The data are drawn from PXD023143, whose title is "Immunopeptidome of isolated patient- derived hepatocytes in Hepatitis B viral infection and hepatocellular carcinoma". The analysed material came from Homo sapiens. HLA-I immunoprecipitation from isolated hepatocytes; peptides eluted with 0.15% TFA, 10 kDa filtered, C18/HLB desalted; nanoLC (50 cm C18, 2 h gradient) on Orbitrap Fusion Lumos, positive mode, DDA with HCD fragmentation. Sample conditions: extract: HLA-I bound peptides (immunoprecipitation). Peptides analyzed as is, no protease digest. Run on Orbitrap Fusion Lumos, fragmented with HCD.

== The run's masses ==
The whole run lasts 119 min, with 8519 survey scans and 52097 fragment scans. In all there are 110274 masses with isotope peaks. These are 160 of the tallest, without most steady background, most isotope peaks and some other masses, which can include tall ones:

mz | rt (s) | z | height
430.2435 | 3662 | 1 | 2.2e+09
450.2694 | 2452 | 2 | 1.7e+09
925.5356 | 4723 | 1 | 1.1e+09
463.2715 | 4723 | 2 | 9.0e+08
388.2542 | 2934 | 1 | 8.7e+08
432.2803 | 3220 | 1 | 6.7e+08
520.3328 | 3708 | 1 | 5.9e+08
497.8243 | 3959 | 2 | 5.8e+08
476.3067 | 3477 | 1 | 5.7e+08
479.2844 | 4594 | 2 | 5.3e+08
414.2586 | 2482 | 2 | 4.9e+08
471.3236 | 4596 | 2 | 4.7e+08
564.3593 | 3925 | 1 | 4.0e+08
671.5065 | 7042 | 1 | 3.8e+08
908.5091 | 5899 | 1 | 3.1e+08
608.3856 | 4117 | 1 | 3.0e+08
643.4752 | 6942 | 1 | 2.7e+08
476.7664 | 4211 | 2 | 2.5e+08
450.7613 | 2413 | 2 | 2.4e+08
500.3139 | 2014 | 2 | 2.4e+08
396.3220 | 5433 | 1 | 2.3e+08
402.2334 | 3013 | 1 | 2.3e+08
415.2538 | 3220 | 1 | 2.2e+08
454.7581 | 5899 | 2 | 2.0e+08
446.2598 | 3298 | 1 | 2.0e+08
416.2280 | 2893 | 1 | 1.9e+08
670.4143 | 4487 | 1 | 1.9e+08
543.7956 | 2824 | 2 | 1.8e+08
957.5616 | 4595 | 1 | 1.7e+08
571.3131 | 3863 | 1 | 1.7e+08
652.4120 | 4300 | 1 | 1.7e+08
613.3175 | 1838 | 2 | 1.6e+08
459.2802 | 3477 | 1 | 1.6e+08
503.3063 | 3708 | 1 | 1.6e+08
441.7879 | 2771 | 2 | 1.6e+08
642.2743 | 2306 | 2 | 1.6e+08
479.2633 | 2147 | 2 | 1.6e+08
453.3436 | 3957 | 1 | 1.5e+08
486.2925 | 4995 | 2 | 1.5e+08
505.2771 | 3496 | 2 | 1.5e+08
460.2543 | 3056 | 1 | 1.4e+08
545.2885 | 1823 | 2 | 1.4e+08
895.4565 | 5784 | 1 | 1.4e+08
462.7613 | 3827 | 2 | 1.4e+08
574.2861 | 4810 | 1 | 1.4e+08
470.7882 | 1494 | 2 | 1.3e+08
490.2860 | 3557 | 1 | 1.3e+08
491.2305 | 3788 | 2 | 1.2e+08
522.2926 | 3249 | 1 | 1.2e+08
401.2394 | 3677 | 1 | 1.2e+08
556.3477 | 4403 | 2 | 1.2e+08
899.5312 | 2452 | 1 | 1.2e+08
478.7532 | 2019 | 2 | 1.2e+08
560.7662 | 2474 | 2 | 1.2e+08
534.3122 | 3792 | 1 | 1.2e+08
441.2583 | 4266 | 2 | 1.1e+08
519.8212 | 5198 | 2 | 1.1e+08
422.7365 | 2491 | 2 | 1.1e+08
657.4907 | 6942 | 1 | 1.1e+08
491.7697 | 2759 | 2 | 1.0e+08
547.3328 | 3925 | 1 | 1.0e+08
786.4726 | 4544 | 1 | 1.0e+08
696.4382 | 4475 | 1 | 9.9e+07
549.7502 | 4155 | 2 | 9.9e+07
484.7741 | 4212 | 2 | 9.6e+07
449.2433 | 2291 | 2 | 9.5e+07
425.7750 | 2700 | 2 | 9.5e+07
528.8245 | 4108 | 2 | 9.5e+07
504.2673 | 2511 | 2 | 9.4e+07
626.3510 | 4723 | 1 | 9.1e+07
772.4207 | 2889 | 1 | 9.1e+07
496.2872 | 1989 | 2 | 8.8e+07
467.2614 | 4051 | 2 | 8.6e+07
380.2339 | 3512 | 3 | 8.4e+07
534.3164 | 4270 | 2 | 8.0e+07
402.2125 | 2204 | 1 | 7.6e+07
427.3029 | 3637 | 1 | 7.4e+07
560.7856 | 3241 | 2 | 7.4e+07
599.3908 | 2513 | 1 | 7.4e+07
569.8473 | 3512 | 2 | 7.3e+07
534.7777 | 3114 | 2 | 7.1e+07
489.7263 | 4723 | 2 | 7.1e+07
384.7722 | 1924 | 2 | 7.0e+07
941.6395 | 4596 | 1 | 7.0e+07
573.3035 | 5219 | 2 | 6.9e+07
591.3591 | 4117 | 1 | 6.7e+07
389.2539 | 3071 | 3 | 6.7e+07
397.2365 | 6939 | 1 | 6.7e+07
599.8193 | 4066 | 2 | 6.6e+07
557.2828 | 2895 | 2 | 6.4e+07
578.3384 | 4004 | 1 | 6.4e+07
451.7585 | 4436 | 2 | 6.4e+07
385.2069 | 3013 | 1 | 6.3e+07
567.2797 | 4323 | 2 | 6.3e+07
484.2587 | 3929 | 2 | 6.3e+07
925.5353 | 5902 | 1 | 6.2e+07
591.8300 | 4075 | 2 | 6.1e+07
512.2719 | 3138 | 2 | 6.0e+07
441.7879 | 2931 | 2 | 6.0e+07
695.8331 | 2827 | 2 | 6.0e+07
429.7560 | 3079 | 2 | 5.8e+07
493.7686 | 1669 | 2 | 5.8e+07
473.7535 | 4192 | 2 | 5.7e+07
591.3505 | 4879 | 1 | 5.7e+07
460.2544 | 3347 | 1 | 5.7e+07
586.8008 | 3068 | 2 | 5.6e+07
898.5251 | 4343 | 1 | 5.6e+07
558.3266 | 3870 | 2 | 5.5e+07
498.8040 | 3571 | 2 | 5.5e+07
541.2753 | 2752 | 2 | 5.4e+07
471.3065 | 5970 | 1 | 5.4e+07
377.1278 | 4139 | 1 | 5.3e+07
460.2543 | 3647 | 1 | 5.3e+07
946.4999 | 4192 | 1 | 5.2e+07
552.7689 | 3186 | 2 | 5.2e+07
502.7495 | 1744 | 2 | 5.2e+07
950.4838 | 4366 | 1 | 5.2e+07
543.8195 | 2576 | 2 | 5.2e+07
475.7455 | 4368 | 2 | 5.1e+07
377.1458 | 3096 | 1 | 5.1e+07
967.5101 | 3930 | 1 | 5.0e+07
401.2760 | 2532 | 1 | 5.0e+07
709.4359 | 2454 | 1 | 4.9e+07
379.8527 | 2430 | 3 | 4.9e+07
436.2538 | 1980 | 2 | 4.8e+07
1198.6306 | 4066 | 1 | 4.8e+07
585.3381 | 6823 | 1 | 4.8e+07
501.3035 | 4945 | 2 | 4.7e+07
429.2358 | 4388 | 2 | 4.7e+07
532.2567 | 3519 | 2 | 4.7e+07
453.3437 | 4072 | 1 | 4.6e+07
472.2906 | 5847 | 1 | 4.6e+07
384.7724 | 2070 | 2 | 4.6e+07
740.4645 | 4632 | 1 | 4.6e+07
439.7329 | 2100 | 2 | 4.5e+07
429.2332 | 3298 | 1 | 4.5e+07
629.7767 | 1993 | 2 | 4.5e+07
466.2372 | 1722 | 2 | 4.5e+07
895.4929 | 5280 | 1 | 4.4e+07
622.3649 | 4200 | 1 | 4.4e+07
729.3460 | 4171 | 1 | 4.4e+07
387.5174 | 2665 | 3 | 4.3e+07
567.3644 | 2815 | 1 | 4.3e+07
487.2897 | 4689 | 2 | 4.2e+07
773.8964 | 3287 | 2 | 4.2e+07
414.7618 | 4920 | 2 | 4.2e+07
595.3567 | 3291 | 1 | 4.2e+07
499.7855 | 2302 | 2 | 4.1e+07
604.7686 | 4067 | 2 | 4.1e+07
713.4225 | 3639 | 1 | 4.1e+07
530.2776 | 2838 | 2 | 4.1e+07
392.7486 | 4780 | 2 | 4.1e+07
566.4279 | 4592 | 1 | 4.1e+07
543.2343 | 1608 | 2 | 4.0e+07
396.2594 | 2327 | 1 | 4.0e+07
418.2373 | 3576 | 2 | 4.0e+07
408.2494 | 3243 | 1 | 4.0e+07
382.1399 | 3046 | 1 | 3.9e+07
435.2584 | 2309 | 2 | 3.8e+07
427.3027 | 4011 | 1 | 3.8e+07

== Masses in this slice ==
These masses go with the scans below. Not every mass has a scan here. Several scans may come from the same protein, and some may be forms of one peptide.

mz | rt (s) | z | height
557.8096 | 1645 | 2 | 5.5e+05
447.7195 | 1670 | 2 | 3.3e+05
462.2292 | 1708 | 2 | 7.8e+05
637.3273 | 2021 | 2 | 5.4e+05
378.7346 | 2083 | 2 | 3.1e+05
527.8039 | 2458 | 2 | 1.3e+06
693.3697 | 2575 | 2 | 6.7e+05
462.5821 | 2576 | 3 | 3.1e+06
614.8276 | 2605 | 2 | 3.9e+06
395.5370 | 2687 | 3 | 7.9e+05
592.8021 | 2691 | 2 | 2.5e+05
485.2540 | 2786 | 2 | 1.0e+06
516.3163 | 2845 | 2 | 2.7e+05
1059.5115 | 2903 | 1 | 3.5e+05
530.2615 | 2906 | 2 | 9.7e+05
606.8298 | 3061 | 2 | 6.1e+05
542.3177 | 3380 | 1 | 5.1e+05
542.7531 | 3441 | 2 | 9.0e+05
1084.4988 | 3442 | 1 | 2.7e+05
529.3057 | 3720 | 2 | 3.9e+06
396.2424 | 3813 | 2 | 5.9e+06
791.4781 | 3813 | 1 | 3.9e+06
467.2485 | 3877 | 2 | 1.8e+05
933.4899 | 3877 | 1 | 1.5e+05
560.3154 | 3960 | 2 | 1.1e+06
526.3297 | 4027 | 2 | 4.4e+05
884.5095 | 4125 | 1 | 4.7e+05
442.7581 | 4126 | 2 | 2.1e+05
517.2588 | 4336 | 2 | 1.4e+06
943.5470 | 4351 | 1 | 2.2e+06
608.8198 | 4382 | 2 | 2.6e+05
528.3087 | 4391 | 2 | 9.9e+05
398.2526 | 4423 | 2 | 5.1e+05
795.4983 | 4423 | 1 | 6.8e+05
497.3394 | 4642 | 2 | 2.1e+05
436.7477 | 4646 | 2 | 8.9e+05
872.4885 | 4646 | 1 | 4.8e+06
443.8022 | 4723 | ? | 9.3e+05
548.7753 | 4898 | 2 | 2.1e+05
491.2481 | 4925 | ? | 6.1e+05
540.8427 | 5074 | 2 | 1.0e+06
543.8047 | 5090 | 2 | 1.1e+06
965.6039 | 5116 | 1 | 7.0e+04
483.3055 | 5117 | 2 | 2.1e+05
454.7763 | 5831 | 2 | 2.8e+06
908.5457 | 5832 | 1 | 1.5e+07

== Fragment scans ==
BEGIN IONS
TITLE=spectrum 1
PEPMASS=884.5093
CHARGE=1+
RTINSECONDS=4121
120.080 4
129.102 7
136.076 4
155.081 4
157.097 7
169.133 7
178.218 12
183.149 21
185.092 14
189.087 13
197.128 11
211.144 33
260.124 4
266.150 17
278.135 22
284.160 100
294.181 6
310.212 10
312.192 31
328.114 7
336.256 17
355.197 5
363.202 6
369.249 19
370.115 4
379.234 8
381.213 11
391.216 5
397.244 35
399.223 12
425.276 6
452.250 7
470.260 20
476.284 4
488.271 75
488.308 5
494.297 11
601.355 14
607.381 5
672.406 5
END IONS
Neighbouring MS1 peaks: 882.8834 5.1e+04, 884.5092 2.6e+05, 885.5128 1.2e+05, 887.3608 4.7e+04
Candidates:
  SPVLPLTSA (prob. 0.99)
Fragment ions: y3 at 278.135, y4 at 391.216, y5 at 488.271, y6 at 601.355, b2 at 185.092, b3 at 284.160, b4 at 397.244, b5 at 494.297, b6 at 607.381, y3-18 at 260.124, y5-18 at 470.260, b4-18 at 379.234, b5-18 at 476.284, a2 at 157.097, a4 at 369.249, int. PV-28 at 169.133, int. LP-28 at 183.149, int. TS at 189.087, int. PV at 197.128, int. LP at 211.144, int. PLT-18 at 294.181, int. PVL at 310.212, int. PLT at 312.192, int. PLTS at 399.223, int. LPLT at 425.276

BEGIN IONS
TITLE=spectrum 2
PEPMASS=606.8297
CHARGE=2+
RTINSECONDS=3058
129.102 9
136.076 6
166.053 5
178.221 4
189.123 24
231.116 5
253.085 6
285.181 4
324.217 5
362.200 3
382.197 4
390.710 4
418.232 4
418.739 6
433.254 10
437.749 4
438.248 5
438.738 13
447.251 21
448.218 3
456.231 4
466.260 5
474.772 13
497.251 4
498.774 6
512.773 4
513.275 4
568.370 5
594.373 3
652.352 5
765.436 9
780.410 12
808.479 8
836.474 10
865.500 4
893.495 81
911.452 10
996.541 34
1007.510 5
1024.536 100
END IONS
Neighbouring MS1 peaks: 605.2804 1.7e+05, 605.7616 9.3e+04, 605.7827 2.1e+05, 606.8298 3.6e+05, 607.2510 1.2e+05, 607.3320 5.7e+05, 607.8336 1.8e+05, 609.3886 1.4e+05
Candidates:
  LPRNIGNAGMVA (prob. 0.90)
Fragment ions: y2 at 189.123, y5 at 448.218, b5 at 594.373, b7 at 765.436, b8 at 836.474, b8(2+) at 418.739, b9 at 893.495, b9(2+) at 447.251, b10 at 1024.536, b10(2+) at 512.773, b9-18(2+) at 438.248, b9-17(2+) at 438.738, b10-17 at 1007.510, a8 at 808.479, a9 at 865.500, a10 at 996.541, int. MV at 231.116, int. PRNIGN at 652.352, b10(2+) isotope at 513.275

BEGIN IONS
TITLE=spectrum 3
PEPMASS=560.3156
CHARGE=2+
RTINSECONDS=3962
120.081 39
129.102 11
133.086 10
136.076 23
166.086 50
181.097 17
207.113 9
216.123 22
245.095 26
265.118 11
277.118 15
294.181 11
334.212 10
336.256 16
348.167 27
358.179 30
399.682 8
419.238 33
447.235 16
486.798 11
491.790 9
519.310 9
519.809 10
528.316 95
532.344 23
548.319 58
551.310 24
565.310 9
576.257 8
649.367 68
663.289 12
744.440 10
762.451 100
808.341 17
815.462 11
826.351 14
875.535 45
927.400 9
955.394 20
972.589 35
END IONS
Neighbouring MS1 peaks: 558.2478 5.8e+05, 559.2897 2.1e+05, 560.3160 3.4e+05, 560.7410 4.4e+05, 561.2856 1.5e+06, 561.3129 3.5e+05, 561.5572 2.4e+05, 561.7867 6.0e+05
Candidates:
  M[+15.9949]PLLTPRYI (prob. 0.99)
Fragment ions: y4 at 548.319, y5 at 649.367, y6 at 762.451, y7 at 875.535, y8 at 972.589, y8(2+) at 486.798, b2 at 245.095, b3 at 358.179, y6-18 at 744.440, b2-64 at 181.097, b3-64 at 294.181, prec-64(2+) at 528.316, prec-18(2+) at 551.310, imm(Y) at 136.076

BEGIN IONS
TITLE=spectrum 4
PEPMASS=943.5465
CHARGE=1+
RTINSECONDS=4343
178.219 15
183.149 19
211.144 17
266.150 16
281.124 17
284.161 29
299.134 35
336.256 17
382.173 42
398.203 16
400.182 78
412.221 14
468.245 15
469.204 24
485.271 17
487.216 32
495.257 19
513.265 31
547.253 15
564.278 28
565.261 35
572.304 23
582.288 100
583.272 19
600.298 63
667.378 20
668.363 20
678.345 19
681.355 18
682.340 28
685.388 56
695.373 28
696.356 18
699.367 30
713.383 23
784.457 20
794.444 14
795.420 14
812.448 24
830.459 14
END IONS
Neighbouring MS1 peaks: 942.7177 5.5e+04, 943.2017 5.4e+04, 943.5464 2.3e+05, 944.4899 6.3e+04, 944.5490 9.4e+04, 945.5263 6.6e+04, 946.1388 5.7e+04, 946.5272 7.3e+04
Candidates:
  VGQDSIVLL (prob. 0.60)
  LPSNTSLVI (prob. 0.25)
More than one peptide fits the precursor and some of the fragments.
Fragment ions (first sequence): b4 at 400.182, b5 at 487.216, b6 at 600.298, b7 at 699.367, b8 at 812.448, b4-18 at 382.173, b5-18 at 469.204, b6-18 at 582.288, b6-17 at 583.272, b7-18 at 681.355, b7-17 at 682.340, b8-18 at 794.444, b8-17 at 795.420, a6 at 572.304, a8 at 784.457

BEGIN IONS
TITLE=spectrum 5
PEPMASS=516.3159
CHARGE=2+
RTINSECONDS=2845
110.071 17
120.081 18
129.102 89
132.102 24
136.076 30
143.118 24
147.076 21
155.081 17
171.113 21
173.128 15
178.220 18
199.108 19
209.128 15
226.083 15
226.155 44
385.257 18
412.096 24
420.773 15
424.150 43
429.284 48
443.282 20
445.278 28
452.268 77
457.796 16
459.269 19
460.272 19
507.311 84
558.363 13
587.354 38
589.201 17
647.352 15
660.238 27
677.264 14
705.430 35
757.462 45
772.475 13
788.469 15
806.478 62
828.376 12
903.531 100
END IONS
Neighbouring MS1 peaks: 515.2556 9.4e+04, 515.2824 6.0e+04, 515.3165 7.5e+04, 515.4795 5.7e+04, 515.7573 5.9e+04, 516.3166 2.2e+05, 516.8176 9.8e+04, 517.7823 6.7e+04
Candidates:
  KPTFIKGIGA (prob. 0.99)
Fragment ions: y2 at 147.076, y5 at 445.278, y6 at 558.363, y7 at 705.430, y8 at 806.478, y9 at 903.531, y9(2+) at 452.268, b2 at 226.155, b5 at 587.354, b7 at 772.475, b8(2+) at 443.282, y8-18 at 788.469, b2-17 at 209.128, prec-18(2+) at 507.311, int. GI-28 at 143.118, int. GI at 171.113, int. PT at 199.108, imm(F) at 120.081

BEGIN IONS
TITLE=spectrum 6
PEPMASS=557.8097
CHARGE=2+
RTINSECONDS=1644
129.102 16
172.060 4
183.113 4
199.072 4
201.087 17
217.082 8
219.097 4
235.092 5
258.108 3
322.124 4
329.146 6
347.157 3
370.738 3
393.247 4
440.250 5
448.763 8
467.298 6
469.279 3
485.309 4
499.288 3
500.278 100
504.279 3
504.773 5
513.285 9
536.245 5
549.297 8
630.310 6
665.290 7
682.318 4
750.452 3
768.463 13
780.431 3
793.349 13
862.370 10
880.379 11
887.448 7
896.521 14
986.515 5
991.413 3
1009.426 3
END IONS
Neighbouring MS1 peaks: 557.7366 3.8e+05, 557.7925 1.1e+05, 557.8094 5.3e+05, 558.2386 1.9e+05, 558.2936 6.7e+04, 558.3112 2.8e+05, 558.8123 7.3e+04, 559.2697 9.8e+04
Candidates:
  KVKEPSVQEA (prob. 0.99)
Fragment ions: y2 at 219.097, y3 at 347.157, y6 at 630.310, y8 at 887.448, y9 at 986.515, b4 at 485.309, b7 at 768.463, b8 at 896.521, b8(2+) at 448.763, b9(2+) at 513.285, y2-18 at 201.087, y3-18 at 329.146, b4-18 at 467.298, b7-18 at 750.452, b8-17(2+) at 440.250, b9-18(2+) at 504.279, b9-17(2+) at 504.773, prec-17(2+) at 549.297

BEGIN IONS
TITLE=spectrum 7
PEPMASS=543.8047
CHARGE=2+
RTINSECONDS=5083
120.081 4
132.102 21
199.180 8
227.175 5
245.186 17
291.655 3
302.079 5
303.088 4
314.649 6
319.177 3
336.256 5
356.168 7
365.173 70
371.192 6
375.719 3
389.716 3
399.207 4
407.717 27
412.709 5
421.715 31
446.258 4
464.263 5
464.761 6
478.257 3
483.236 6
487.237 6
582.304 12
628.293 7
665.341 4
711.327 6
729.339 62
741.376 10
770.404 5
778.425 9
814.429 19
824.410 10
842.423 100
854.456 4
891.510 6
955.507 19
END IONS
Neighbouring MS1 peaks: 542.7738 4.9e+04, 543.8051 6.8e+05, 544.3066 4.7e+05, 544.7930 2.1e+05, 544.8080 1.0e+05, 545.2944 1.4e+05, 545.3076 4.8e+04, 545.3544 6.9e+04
Candidates:
  TPFHVM[+15.9949]LLI (prob. 0.99)
Fragment ions: y1 at 132.102, y2 at 245.186, b4 at 483.236, b5 at 582.304, b5(2+) at 291.655, b6 at 729.339, b6(2+) at 365.173, b7 at 842.423, b7(2+) at 421.715, b8 at 955.507, b8(2+) at 478.257, y2-18 at 227.175, b6-64 at 665.341, b6-18 at 711.327, b6-18(2+) at 356.168, b7-64 at 778.425, b7-18 at 824.410, b7-18(2+) at 412.709, b8-64 at 891.510, a7 at 814.429, int. PFHVM[+15.9949] at 628.293, int. PFHVM[+15.9949]L at 741.376, imm(F) at 120.081

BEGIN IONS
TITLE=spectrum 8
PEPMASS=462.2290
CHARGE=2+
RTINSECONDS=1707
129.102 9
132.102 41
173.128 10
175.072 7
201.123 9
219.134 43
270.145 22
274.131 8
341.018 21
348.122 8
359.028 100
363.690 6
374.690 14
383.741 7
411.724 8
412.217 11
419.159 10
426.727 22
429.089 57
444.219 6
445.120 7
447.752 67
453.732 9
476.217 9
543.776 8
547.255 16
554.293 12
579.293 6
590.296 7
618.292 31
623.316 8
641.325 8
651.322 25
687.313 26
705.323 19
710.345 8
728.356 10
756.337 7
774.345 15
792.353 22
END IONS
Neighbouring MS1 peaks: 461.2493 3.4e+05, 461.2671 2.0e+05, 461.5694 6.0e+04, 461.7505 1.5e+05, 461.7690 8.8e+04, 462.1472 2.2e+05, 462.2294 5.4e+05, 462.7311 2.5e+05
Candidates:
  KAM[+15.9949]EAASSL (prob. 0.98)
Fragment ions: y1 at 132.102, y2 at 219.134, b4 at 476.217, b5 at 547.255, b5(2+) at 274.131, b6 at 618.292, b7 at 705.323, b8 at 792.353, y2-18 at 201.123, b4-64 at 412.217, b6-64 at 554.293, b7-64 at 641.325, b7-18 at 687.313, b8-64 at 728.356, b8-18 at 774.345, a6 at 590.296, int. AM[+15.9949]E at 348.122, int. AM[+15.9949]EA at 419.159

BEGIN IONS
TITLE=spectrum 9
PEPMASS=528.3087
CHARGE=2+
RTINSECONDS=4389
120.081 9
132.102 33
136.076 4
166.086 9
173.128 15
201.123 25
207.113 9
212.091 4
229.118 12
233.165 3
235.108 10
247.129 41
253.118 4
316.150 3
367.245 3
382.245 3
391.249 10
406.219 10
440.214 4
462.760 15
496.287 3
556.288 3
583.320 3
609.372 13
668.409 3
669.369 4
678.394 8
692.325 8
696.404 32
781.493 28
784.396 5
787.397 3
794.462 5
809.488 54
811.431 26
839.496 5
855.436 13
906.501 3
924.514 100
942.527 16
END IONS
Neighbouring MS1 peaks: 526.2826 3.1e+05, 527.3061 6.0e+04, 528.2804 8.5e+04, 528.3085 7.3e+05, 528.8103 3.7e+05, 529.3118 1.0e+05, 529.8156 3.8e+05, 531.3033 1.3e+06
Candidates:
  LPRLESLDI (prob. 0.99)
Fragment ions: y1 at 132.102, y2 at 247.129, y8 at 942.527, b3 at 367.245, b5 at 609.372, b6 at 696.404, b7 at 809.488, b8 at 924.514, b8(2+) at 462.760, y2-18 at 229.118, b6-18 at 678.394, b8-18 at 906.501, a6 at 668.409, a7 at 781.493, int. SL-28 at 173.128, int. SL at 201.123, int. SLD at 316.150, int. PRLE at 496.287, int. PRLES at 583.320

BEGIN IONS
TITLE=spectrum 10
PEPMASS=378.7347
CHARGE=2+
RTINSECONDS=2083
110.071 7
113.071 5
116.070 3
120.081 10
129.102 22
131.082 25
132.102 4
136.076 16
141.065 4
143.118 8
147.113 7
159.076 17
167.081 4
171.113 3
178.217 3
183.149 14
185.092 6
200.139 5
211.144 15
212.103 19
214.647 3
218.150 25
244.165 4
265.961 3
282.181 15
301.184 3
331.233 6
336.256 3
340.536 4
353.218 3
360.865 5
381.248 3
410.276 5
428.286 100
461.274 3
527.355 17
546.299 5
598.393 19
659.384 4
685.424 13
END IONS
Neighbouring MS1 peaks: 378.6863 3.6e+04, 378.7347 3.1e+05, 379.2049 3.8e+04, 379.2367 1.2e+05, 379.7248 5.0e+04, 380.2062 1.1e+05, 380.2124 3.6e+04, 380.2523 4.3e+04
Candidates:
  ASAVPLAK (prob. 0.99)
Fragment ions: y1 at 147.113, y2 at 218.150, y3 at 331.233, y4 at 428.286, y4(2+) at 214.647, y5 at 527.355, y6 at 598.393, y7 at 685.424, b2 at 159.076, y1-18 at 129.102, y2-18 at 200.139, y4-18 at 410.276, b2-18 at 141.065, b3-18 at 212.103, a2 at 131.082, int. AV-28 at 143.118, int. AV at 171.113, int. PL-28 at 183.149, int. PL at 211.144, int. PLA at 282.181, int. AVPL at 381.248

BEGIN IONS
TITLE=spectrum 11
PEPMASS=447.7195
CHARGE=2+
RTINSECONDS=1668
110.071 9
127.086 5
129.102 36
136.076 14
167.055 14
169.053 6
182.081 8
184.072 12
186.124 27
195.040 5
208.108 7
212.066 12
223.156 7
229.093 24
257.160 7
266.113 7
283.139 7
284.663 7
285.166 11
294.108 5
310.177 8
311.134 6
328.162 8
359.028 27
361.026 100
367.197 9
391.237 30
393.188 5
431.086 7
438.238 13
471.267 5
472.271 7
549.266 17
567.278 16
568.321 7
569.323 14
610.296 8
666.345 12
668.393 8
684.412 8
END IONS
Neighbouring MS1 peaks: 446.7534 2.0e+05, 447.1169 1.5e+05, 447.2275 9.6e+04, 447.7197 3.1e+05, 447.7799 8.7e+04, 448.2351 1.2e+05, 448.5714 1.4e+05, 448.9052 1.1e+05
Candidates:
  NNVEAGKY (prob. 0.99)
Fragment ions: y1 at 182.081, y2 at 310.177, y3 at 367.197, y4 at 438.238, y5 at 567.278, y6 at 666.345, b2 at 229.093, b3 at 328.162, y5-18 at 549.266, b2-17 at 212.066, b3-17 at 311.134, int. AGK at 257.160, imm(Y) at 136.076

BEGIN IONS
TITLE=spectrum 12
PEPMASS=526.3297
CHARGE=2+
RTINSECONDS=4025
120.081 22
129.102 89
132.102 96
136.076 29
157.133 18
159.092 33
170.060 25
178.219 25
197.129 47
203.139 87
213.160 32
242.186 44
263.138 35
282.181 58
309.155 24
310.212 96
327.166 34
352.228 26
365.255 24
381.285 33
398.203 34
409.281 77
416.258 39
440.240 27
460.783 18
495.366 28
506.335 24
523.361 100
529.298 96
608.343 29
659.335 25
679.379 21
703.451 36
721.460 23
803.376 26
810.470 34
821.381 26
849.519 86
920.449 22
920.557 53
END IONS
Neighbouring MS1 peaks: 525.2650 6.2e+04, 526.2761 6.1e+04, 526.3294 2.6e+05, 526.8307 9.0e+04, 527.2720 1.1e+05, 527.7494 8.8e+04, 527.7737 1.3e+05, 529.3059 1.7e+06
Candidates:
  KLPALPTQAL (prob. 0.99)
Fragment ions: y1 at 132.102, y2 at 203.139, y5 at 529.298, y8 at 810.470, b2 at 242.186, b5 at 523.361, b7 at 721.460, b8 at 849.519, b9 at 920.557, b9(2+) at 460.783, b5-17 at 506.335, b7-18 at 703.451, b7-18(2+) at 352.228, b8-18(2+) at 416.258, a5 at 495.366, int. LPA at 282.181, int. PTQ-18 at 309.155, int. PTQ at 327.166, int. PTQA at 398.203, int. PALPTQ at 608.343

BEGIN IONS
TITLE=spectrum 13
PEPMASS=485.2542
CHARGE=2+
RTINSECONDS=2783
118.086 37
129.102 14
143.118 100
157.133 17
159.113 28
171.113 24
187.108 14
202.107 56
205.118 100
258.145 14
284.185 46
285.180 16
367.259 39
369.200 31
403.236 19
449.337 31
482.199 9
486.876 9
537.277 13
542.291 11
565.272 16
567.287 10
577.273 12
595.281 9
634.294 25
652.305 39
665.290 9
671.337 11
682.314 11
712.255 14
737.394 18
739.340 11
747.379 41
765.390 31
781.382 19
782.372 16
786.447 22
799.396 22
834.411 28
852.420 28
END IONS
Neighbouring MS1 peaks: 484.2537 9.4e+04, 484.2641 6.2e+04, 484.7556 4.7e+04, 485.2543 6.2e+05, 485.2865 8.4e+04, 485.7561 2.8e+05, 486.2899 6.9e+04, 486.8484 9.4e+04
Candidates:
  GLQEHSISV (prob. 0.99)
Fragment ions: y1 at 118.086, y2 at 205.118, y5 at 542.291, y6 at 671.337, y7 at 799.396, b2 at 171.113, b5 at 565.272, b6 at 652.305, b7 at 765.390, b8 at 852.420, y2-18 at 187.108, y7-18 at 781.382, y7-17 at 782.372, b6-18 at 634.294, b7-18 at 747.379, b8-18 at 834.411, a2 at 143.118, a5 at 537.277, a7 at 737.394, int. QEHS at 482.199

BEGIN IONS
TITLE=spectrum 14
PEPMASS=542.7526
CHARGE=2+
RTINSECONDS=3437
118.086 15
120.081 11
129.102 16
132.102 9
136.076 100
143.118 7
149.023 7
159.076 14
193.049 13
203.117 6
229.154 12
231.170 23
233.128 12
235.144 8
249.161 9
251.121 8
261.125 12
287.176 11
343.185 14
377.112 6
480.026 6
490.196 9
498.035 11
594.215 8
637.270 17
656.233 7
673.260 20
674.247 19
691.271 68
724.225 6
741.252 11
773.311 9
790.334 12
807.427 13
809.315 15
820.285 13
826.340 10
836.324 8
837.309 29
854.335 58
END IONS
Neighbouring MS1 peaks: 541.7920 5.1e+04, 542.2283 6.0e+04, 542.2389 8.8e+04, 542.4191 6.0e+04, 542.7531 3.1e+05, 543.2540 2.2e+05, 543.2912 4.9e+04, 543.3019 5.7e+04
Candidates:
  IM[+15.9949]NDSNYIV (prob. 0.99)
Fragment ions: y1 at 118.086, y2 at 231.170, b2 at 261.125, b4 at 490.196, b6 at 691.271, b7 at 854.335, b6-18 at 673.260, b6-17 at 674.247, b7-64 at 790.334, b7-18 at 836.324, b7-17 at 837.309, a7 at 826.340, int. M[+15.9949]ND at 377.112, imm(Y) at 136.076

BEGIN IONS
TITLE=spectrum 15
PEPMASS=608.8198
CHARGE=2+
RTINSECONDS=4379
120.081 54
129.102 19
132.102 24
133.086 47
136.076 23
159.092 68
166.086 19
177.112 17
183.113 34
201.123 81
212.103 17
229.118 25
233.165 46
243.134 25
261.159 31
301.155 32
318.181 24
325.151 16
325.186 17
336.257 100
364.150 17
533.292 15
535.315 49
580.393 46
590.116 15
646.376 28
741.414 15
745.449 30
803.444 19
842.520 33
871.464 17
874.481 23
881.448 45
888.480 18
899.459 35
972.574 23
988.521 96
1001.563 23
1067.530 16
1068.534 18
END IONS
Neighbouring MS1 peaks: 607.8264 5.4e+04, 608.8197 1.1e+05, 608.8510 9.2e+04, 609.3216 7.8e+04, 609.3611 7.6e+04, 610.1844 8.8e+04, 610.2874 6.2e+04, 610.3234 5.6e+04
Candidates:
  EVNADRITWL (prob. 0.99)
Fragment ions: y1 at 132.102, y2 at 318.181, y6 at 803.444, y7 at 874.481, y8 at 988.521, b2 at 229.118, b8 at 899.459, b3-18 at 325.151, b8-18 at 881.448, b9-18 at 1067.530, a2 at 201.123, a8 at 871.464, imm(W) at 159.092, b9-18 isotope at 1068.534

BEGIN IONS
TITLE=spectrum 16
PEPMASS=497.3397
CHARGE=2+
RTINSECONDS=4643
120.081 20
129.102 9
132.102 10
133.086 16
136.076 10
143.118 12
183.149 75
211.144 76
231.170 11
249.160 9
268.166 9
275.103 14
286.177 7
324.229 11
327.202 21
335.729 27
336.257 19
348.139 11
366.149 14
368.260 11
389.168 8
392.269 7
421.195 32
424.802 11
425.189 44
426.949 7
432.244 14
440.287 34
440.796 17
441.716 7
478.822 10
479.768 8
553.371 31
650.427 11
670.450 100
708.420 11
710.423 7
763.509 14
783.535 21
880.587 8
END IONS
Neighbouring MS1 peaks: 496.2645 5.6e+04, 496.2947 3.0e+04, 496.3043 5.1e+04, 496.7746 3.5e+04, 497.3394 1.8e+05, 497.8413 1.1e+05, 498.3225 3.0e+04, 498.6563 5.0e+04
Candidates:
  IPLPTKILV (prob. 0.99)
Fragment ions: y2 at 231.170, y6 at 670.450, y6(2+) at 335.729, y7 at 783.535, y7(2+) at 392.269, y8 at 880.587, y8(2+) at 440.796, b2 at 211.144, b3 at 324.229, b6 at 650.427, b7 at 763.509, a2 at 183.149, int. PTK at 327.202, int. LPTK at 440.287, int. PTKIL at 553.371

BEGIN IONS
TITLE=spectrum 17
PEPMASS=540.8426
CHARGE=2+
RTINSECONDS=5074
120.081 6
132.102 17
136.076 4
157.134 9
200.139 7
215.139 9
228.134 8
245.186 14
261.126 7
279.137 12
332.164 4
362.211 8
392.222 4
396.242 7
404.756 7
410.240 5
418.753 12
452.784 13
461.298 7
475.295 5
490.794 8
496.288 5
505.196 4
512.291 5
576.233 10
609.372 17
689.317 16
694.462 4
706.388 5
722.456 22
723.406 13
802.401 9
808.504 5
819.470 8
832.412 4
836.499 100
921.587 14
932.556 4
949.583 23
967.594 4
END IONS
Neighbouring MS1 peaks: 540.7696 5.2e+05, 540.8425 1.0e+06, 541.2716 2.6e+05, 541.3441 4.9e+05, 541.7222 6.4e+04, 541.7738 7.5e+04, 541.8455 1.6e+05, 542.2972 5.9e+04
Candidates:
  LPREILNLI (prob. 0.99)
Fragment ions: y1 at 132.102, y2 at 245.186, y8 at 967.594, b4 at 496.288, b5 at 609.372, b6 at 722.456, b7 at 836.499, b7(2+) at 418.753, b8 at 949.583, b8(2+) at 475.295, b7-17 at 819.470, b7-17(2+) at 410.240, b8-17 at 932.556, a6 at 694.462, a7 at 808.504, a8 at 921.587, int. LN-28 at 200.139, int. LN at 228.134

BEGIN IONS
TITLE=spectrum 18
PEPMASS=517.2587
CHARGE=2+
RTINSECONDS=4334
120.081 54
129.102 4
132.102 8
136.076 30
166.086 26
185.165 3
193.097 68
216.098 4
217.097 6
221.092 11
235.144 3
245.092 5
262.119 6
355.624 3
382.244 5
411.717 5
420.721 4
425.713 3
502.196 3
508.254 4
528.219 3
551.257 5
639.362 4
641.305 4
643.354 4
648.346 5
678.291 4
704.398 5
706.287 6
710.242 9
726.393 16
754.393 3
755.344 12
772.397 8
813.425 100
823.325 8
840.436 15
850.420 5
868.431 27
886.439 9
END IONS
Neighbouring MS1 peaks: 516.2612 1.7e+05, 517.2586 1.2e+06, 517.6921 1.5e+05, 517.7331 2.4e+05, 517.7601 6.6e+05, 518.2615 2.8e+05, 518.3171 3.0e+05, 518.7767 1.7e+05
Candidates:
  GYSSRFGLF (prob. 0.99)
Fragment ions: y1 at 166.086, y5 at 639.362, y6 at 726.393, y7 at 813.425, b2 at 221.092, b5 at 551.257, b7 at 755.344, b8 at 868.431, b8-18 at 850.420, b8-18(2+) at 425.713, a2 at 193.097, a8 at 840.436, prec-18(2+) at 508.254, imm(F) at 120.081, imm(Y) at 136.076

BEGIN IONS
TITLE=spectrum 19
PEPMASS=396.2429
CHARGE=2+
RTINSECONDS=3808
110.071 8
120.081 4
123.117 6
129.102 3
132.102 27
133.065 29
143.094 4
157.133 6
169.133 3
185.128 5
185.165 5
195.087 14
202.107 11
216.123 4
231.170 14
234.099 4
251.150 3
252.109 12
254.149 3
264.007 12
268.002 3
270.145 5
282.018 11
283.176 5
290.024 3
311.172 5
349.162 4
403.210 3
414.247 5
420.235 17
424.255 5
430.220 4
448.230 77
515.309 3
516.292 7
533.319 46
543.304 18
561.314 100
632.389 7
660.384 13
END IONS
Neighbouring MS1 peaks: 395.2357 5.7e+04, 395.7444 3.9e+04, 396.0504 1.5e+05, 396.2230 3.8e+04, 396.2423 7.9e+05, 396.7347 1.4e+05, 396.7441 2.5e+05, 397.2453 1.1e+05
Candidates:
  HGGPVLVI (prob. 0.99)
Fragment ions: y1 at 132.102, y2 at 231.170, b2 at 195.087, b3 at 252.109, b4 at 349.162, b5 at 448.230, b6 at 561.314, b7 at 660.384, b3-18 at 234.099, b5-18 at 430.220, b6-18 at 543.304, a5 at 420.235, a6 at 533.319, a7 at 632.389, int. GPV at 254.149, int. GGPV at 311.172, imm(H) at 110.071

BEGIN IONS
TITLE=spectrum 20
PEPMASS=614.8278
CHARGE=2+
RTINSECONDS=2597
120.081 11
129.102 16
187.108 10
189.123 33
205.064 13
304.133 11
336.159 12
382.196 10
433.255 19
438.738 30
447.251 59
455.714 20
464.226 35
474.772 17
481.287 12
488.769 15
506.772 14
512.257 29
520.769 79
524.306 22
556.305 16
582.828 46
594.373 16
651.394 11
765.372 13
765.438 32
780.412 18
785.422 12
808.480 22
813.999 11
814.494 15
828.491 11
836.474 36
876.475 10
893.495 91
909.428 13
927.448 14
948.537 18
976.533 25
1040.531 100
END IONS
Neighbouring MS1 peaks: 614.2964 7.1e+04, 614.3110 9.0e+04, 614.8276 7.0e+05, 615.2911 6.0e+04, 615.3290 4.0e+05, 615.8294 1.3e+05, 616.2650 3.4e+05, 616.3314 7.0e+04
Against scan 2, the neutral mass is about 16.00 Da heavier. The peaks in common include scan 2's b5, b7, b8, b9, b9(2+) and y2. Shifted by that mass, divided by the ion's charge: that scan's b10 to 1040.531, b10(2+) to 520.769.
Candidates:
  LPRNIGNAGM[+15.9949]VA (prob. 0.99)
Fragment ions: y2 at 189.123, y3 at 336.159, b4 at 481.287, b5 at 594.373, b6 at 651.394, b7 at 765.438, b8 at 836.474, b9 at 893.495, b9(2+) at 447.251, b10 at 1040.531, b10(2+) at 520.769, b9-17 at 876.475, b9-17(2+) at 438.738, b10-64 at 976.533, b10-17(2+) at 512.257, a8 at 808.480, prec-64(2+) at 582.828, int. GM[+15.9949] at 205.064, int. GM[+15.9949]V at 304.133

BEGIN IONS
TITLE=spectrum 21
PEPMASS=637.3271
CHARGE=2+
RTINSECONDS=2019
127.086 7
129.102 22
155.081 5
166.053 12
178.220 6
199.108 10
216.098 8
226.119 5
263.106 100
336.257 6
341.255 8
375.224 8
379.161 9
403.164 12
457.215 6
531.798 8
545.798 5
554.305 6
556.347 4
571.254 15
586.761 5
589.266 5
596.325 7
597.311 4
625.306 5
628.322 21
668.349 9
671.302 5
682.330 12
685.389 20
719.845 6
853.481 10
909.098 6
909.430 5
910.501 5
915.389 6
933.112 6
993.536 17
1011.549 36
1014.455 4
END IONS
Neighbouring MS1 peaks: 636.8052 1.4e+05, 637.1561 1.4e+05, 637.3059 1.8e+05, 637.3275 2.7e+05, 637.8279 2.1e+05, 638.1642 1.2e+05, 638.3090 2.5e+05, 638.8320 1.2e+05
Candidates:
  KIVSQEPAGTPM[+15.9949] (prob. 0.99)
Fragment ions: y1 at 166.053, y2 at 263.106, y6 at 589.266, b3 at 341.255, b5 at 556.347, b6 at 685.389, b8 at 853.481, b9 at 910.501, b10 at 1011.549, y2-64 at 199.108, y4-18 at 403.164, y6-18 at 571.254, y9-18 at 915.389, y10-18 at 1014.455, b10-18 at 993.536, b11-18(2+) at 545.798, prec-18(2+) at 628.322, int. SQ at 216.098, int. PAG at 226.119

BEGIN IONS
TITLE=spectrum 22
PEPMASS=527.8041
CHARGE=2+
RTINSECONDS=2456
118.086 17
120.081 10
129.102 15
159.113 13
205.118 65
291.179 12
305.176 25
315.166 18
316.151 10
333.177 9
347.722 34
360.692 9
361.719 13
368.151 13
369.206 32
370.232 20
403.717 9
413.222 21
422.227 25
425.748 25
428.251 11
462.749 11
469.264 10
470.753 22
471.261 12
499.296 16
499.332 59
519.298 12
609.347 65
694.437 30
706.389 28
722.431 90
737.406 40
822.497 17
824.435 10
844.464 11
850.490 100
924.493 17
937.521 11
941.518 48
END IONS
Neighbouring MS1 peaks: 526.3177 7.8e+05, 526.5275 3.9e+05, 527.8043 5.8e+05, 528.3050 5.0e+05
Candidates:
  IPRNQLQSV (prob. 0.99)
Fragment ions: y1 at 118.086, y2 at 205.118, y3 at 333.177, y7 at 844.464, y8 at 941.518, y8(2+) at 471.261, b5 at 609.347, b5(2+) at 305.176, b6 at 722.431, b6(2+) at 361.719, b7 at 850.490, b7(2+) at 425.748, b8 at 937.521, b8(2+) at 469.264, y3-18 at 315.166, y3-17 at 316.151, y4-18 at 428.251, y8-17 at 924.493, y8-17(2+) at 462.749, a6 at 694.437, a7 at 822.497, int. PRNQLQ at 737.406

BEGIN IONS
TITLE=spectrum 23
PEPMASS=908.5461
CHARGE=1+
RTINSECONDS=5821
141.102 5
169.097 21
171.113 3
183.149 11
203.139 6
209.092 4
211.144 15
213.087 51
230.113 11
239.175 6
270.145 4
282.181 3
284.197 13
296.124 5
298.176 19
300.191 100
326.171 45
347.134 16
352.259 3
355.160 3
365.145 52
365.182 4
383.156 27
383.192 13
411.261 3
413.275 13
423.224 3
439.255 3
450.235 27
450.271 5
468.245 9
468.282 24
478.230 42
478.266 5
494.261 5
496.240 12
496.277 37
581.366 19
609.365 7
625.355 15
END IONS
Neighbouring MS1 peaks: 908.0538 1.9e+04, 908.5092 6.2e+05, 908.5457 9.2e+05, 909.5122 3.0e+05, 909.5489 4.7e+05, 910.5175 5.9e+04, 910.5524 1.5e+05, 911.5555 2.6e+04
Candidates:
  GLIPDIPAL (prob. 0.99)
Fragment ions: y2 at 203.139, y3 at 300.191, y4 at 413.275, y6 at 625.355, b2 at 171.113, b3 at 284.197, b5 at 496.277, b6 at 609.365, y3-18 at 282.181, b5-18 at 478.266, a5 at 468.282, a6 at 581.366, int. IPD at 326.171, int. PDIP at 423.224, int. LIPD at 439.255, int. PDIPA at 494.261

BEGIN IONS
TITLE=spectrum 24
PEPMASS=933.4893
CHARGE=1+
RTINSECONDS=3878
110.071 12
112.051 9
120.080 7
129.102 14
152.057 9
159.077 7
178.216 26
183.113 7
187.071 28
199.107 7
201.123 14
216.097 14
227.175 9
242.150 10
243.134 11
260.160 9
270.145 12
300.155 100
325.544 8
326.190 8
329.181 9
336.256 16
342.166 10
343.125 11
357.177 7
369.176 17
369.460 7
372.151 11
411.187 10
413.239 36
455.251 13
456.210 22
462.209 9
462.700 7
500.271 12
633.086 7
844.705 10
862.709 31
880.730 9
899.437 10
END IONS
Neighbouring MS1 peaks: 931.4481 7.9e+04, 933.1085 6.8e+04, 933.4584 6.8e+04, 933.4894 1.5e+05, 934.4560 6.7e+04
Candidates:
  DALLSSSQI (prob. 0.99)
Fragment ions: y2 at 260.160, b2 at 187.071, b3 at 300.155, b4 at 413.239, b5 at 500.271, y2-18 at 242.150, y3-18 at 329.181, a2 at 159.077

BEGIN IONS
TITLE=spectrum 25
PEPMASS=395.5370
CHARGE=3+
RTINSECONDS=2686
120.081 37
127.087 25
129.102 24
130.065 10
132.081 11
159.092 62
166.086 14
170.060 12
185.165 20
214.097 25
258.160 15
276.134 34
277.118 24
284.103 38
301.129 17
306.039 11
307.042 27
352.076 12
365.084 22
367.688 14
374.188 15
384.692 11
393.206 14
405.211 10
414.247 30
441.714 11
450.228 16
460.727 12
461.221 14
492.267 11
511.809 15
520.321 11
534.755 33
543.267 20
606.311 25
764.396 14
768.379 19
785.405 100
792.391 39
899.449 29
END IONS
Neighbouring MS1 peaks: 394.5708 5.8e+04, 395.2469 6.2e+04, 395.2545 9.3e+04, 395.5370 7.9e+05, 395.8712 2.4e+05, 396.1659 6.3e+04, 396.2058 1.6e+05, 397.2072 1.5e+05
Candidates:
  VWNPRTHQF (prob. 0.99)
Fragment ions: y1 at 166.086, y6 at 785.405, y6(2+) at 393.206, y7 at 899.449, y7(2+) at 450.228, y8(2+) at 543.267, y2-18 at 276.134, y2-17 at 277.118, y6-17 at 768.379, y6-17(2+) at 384.692, y7-17(2+) at 441.714, y8-17(2+) at 534.755, a2 at 258.160, int. WN at 301.129, int. PRTH at 492.267, imm(F) at 120.081, imm(W) at 159.092

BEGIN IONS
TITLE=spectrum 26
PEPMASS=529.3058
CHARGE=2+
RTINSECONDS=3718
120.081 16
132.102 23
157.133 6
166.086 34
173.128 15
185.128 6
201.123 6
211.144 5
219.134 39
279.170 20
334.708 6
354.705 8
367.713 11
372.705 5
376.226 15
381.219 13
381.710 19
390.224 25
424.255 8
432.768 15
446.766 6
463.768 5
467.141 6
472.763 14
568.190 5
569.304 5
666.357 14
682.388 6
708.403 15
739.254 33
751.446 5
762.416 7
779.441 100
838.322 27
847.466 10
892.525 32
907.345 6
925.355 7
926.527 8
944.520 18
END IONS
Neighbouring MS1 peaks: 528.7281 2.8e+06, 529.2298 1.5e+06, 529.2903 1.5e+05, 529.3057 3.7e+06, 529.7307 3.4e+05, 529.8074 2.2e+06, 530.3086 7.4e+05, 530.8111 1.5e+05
Candidates:
  LPKGPSQALF (prob. 0.98)
Fragment ions: y1 at 166.086, y2 at 279.170, y8 at 847.466, y9 at 944.520, y9(2+) at 472.763, b2 at 211.144, b7 at 708.403, b7(2+) at 354.705, b8 at 779.441, b8(2+) at 390.224, b9 at 892.525, b9(2+) at 446.766, b8-17 at 762.416, b8-18(2+) at 381.219, b8-17(2+) at 381.710, a8 at 751.446, int. AL-28 at 157.133, int. AL at 185.128, imm(F) at 120.081

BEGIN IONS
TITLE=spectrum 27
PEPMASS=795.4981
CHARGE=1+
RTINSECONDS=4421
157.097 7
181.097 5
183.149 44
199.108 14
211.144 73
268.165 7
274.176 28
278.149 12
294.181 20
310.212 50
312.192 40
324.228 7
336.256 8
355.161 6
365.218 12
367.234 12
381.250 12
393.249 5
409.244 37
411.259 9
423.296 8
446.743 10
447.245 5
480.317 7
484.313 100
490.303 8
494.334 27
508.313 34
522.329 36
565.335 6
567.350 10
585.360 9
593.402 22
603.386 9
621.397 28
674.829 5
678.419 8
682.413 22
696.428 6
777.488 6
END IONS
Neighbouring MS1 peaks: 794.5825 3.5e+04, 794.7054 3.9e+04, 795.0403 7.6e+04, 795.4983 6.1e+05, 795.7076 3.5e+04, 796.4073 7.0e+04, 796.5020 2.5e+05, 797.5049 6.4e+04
Candidates:
  IPTPIVGV (prob. 0.99)
Fragment ions: y3 at 274.176, y5 at 484.313, y6 at 585.360, y7 at 682.413, b2 at 211.144, b3 at 312.192, b4 at 409.244, b5 at 522.329, b6 at 621.397, b7 at 678.419, y2-18 at 157.097, y6-18 at 567.350, b6-18 at 603.386, a2 at 183.149, a4 at 381.250, a5 at 494.334, a6 at 593.402, prec-18 at 777.488, int. PT-18 at 181.097, int. PT at 199.108, int. PIV at 310.212, int. PIVG at 367.234, int. TPIV at 411.259, int. PTPIV at 508.313, int. PTPIVG at 565.335

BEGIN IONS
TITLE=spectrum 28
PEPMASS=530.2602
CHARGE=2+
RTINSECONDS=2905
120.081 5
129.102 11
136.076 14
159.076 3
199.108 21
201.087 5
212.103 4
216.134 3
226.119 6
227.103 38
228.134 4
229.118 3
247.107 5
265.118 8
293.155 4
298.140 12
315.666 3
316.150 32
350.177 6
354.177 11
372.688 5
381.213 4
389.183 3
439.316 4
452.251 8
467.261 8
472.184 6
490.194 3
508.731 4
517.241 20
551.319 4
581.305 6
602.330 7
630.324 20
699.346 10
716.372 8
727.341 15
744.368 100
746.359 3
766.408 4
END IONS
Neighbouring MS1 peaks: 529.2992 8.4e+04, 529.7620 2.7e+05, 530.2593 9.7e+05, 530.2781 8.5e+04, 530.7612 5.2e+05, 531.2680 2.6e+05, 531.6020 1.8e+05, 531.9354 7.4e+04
Candidates:
  YPQQLNPEA (prob. 0.95)
Fragment ions: y3 at 316.150, b3 at 389.183, b4 at 517.241, b5 at 630.324, b6 at 744.368, y2-18 at 201.087, y3-18 at 298.140, b6-17 at 727.341, a5 at 602.330, a6 at 716.372, int. PE-28 at 199.108, int. NP at 212.103, int. PQ at 226.119, int. PE at 227.103, int. LN at 228.134, int. PQQ at 354.177, int. PQQL at 467.261, int. PQQLN at 581.305, imm(Y) at 136.076

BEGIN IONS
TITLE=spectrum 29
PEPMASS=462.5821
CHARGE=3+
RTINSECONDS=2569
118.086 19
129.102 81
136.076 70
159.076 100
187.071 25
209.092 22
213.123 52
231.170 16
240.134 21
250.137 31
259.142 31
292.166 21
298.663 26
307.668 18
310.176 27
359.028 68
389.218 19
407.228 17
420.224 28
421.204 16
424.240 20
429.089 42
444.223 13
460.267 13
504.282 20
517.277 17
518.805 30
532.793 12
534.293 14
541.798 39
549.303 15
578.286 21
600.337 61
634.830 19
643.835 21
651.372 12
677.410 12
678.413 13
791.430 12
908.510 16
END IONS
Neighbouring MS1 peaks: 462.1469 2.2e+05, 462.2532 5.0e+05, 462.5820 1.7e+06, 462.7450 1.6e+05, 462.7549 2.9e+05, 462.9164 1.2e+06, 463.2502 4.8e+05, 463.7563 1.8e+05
Candidates:
  DAYKEKYEKLV (prob. 0.99)
Fragment ions: y1 at 118.086, y2 at 231.170, y5 at 651.372, y7 at 908.510, y8(2+) at 518.805, y9(2+) at 600.337, y10(3+) at 424.240, b2 at 187.071, b9(2+) at 578.286, b10(2+) at 634.830, a2 at 159.076, int. YEKL at 534.293, int. YKEK at 549.303, imm(Y) at 136.076

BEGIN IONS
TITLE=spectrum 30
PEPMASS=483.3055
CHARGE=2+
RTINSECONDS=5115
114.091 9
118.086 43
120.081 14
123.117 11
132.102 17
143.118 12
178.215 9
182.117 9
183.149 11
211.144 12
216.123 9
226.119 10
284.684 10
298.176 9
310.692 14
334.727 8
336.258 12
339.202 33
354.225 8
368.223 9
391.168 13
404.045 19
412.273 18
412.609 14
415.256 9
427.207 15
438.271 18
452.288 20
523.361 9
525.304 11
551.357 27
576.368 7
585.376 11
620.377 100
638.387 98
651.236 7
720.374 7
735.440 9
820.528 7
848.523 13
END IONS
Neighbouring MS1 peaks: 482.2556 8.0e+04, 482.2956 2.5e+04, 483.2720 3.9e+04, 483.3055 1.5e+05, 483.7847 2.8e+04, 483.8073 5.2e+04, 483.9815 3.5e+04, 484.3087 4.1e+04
Candidates:
  LPQLVSPIV (prob. 0.95)
Fragment ions: y1 at 118.086, y4 at 415.256, b2 at 211.144, b3 at 339.202, b4 at 452.288, b5 at 551.357, b6 at 638.387, b7 at 735.440, b8 at 848.523, b6-18 at 620.377, a2 at 183.149, a5 at 523.361, a8 at 820.528, int. PQ at 226.119, int. SPI at 298.176, int. PQLV at 438.271, int. PQLVS at 525.304

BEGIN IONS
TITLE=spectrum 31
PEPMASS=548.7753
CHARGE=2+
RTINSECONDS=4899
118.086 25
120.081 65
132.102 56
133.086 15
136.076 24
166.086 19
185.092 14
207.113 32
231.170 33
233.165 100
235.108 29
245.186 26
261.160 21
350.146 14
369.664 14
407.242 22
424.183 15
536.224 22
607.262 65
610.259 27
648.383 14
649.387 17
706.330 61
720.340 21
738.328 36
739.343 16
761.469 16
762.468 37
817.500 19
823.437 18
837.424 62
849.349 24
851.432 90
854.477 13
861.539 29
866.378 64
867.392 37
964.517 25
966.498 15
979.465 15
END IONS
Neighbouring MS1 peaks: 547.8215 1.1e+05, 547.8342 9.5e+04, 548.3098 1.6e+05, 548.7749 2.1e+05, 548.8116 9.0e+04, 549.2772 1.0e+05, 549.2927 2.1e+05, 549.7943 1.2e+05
Candidates:
  DPPNWQQLV (prob. 0.99)
Fragment ions: y1 at 118.086, y2 at 231.170, b4 at 424.183, b5 at 610.259, b6 at 738.328, b7 at 866.378, b8 at 979.465, b7-17 at 849.349, a2 at 185.092

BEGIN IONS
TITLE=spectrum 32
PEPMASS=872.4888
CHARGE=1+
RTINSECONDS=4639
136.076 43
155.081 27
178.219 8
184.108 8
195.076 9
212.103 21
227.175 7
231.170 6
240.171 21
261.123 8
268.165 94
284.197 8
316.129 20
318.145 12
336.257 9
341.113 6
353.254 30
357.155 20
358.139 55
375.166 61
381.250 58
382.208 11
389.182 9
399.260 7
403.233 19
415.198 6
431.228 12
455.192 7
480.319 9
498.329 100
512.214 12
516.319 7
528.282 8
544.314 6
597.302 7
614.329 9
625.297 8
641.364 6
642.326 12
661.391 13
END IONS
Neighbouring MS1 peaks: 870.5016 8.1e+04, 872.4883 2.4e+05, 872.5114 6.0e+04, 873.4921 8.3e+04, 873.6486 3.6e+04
Candidates:
  NPYPGILV (prob. 0.90)
Fragment ions: y2 at 231.170, y5 at 498.329, y6 at 661.391, b2 at 212.103, b3 at 375.166, b6 at 642.326, b4-17 at 455.192, b5-17 at 512.214, b6-17 at 625.297, a2 at 184.108, a6 at 614.329, int. PGI at 268.165, int. GIL at 284.197, int. YPG at 318.145, int. PGIL at 381.250, int. PYPG at 415.198, int. YPGI at 431.228, int. PYPGI at 528.282, int. PYPGIL at 641.364, imm(Y) at 136.076

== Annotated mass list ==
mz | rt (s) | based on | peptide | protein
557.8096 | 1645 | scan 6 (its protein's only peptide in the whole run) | KVKEPSVQEA | SRRM1 (rests on one peptide)
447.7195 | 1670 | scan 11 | NNVEAGKY | HMGCS2
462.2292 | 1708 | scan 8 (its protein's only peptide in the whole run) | KAM[+15.9949]EAASSL | NSD2 (rests on one peptide)
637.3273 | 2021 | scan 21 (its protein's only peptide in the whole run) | KIVSQEPAGTPM[+15.9949] | DSG3 (rests on one peptide)
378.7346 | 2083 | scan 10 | ASAVPLAK | HMGCS2
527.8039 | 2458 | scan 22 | IPRNQLQSV | UBR4
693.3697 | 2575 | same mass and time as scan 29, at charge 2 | DAYKEKYEKLV | MAF
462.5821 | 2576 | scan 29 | DAYKEKYEKLV | MAF
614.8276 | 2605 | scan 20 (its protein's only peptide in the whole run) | LPRNIGNAGM[+15.9949]VA | IRAG2 (rests on one peptide)
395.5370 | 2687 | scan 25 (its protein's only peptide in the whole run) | VWNPRTHQF | ATP1B2 (rests on one peptide)
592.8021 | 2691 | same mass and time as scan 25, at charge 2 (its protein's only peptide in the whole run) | VWNPRTHQF | ATP1B2 (rests on one peptide)
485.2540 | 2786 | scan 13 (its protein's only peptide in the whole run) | GLQEHSISV | TBC1D1 (rests on one peptide)
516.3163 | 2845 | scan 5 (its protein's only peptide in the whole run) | KPTFIKGIGA | DDB2 (rests on one peptide)
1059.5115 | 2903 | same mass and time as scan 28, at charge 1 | YPQQLNPEA | MAF
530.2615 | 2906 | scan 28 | YPQQLNPEA | MAF
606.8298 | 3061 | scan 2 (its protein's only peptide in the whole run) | LPRNIGNAGMVA | IRAG2 (rests on one peptide)
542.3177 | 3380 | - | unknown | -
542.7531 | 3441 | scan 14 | IM[+15.9949]NDSNYIV | CSF1R
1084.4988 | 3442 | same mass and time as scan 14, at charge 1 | IM[+15.9949]NDSNYIV | CSF1R
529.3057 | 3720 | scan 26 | LPKGPSQALF | LILRB5
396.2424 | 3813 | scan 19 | HGGPVLVI | CSF1R
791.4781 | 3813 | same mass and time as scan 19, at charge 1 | HGGPVLVI | CSF1R
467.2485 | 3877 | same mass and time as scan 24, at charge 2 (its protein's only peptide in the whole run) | DALLSSSQI | VIPAS39 (rests on one peptide)
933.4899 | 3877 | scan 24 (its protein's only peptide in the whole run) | DALLSSSQI | VIPAS39 (rests on one peptide)
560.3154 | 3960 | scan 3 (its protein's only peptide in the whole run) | M[+15.9949]PLLTPRYI | KLHL12 (rests on one peptide)
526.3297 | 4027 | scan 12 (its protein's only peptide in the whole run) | KLPALPTQAL | FRMD4A (rests on one peptide)
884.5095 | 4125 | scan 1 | SPVLPLTSA | POU2F1
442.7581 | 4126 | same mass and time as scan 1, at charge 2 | SPVLPLTSA | POU2F1
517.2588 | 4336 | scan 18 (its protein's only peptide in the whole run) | GYSSRFGLF | GBA3 (rests on one peptide)
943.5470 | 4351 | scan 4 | VGQDSIVLL (uncertain) | -
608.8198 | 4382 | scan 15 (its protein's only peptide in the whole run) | EVNADRITWL | TGM3 (rests on one peptide)
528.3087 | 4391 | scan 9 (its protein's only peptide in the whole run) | LPRLESLDI | ZYG11B (or a close relative) (rests on one peptide)
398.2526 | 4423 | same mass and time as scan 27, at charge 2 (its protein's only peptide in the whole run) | IPTPIVGV | PAPOLA (rests on one peptide)
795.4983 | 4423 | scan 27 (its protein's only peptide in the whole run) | IPTPIVGV | PAPOLA (rests on one peptide)
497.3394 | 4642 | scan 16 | IPLPTKILV | MRPL11
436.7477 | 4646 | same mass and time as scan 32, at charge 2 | NPYPGILV | CSF1R
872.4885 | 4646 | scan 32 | NPYPGILV | CSF1R
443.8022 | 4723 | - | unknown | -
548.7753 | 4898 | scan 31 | DPPNWQQLV | ARHGEF12
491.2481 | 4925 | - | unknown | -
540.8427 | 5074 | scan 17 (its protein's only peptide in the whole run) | LPREILNLI | LRRC58 (rests on one peptide)
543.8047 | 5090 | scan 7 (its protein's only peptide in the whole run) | TPFHVM[+15.9949]LLI | GPR65 (rests on one peptide)
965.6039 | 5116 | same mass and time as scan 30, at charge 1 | LPQLVSPIV | MPDZ
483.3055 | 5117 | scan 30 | LPQLVSPIV | MPDZ
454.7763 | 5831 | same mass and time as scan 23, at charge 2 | GLIPDIPAL | LILRB5
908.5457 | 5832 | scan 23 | GLIPDIPAL | LILRB5

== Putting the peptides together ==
- Scans 10 and 11: 2 peptides of Hydroxymethylglutaryl-CoA synthase, mitochondrial (HMGCS2, P54868). These scans cover residues 39-46 and 77-84 of its 508 residues.
- Scans 14, 19 and 32: 3 peptides of Macrophage colony-stimulating factor 1 receptor (CSF1R, P07333). These scans cover residues 655-662, 803-811 and 854-861 of its 972 residues.
- Scans 23 and 26: 2 peptides of Leukocyte immunoglobulin-like receptor subfamily B member 5 (LILRB5, O75023). These scans cover residues 171-180 and 318-326 of its 590 residues.
- Scans 28 and 29: 2 peptides of Transcription factor Maf (MAF, O75444). These scans cover residues 97-105 and 342-352 of its 373 residues.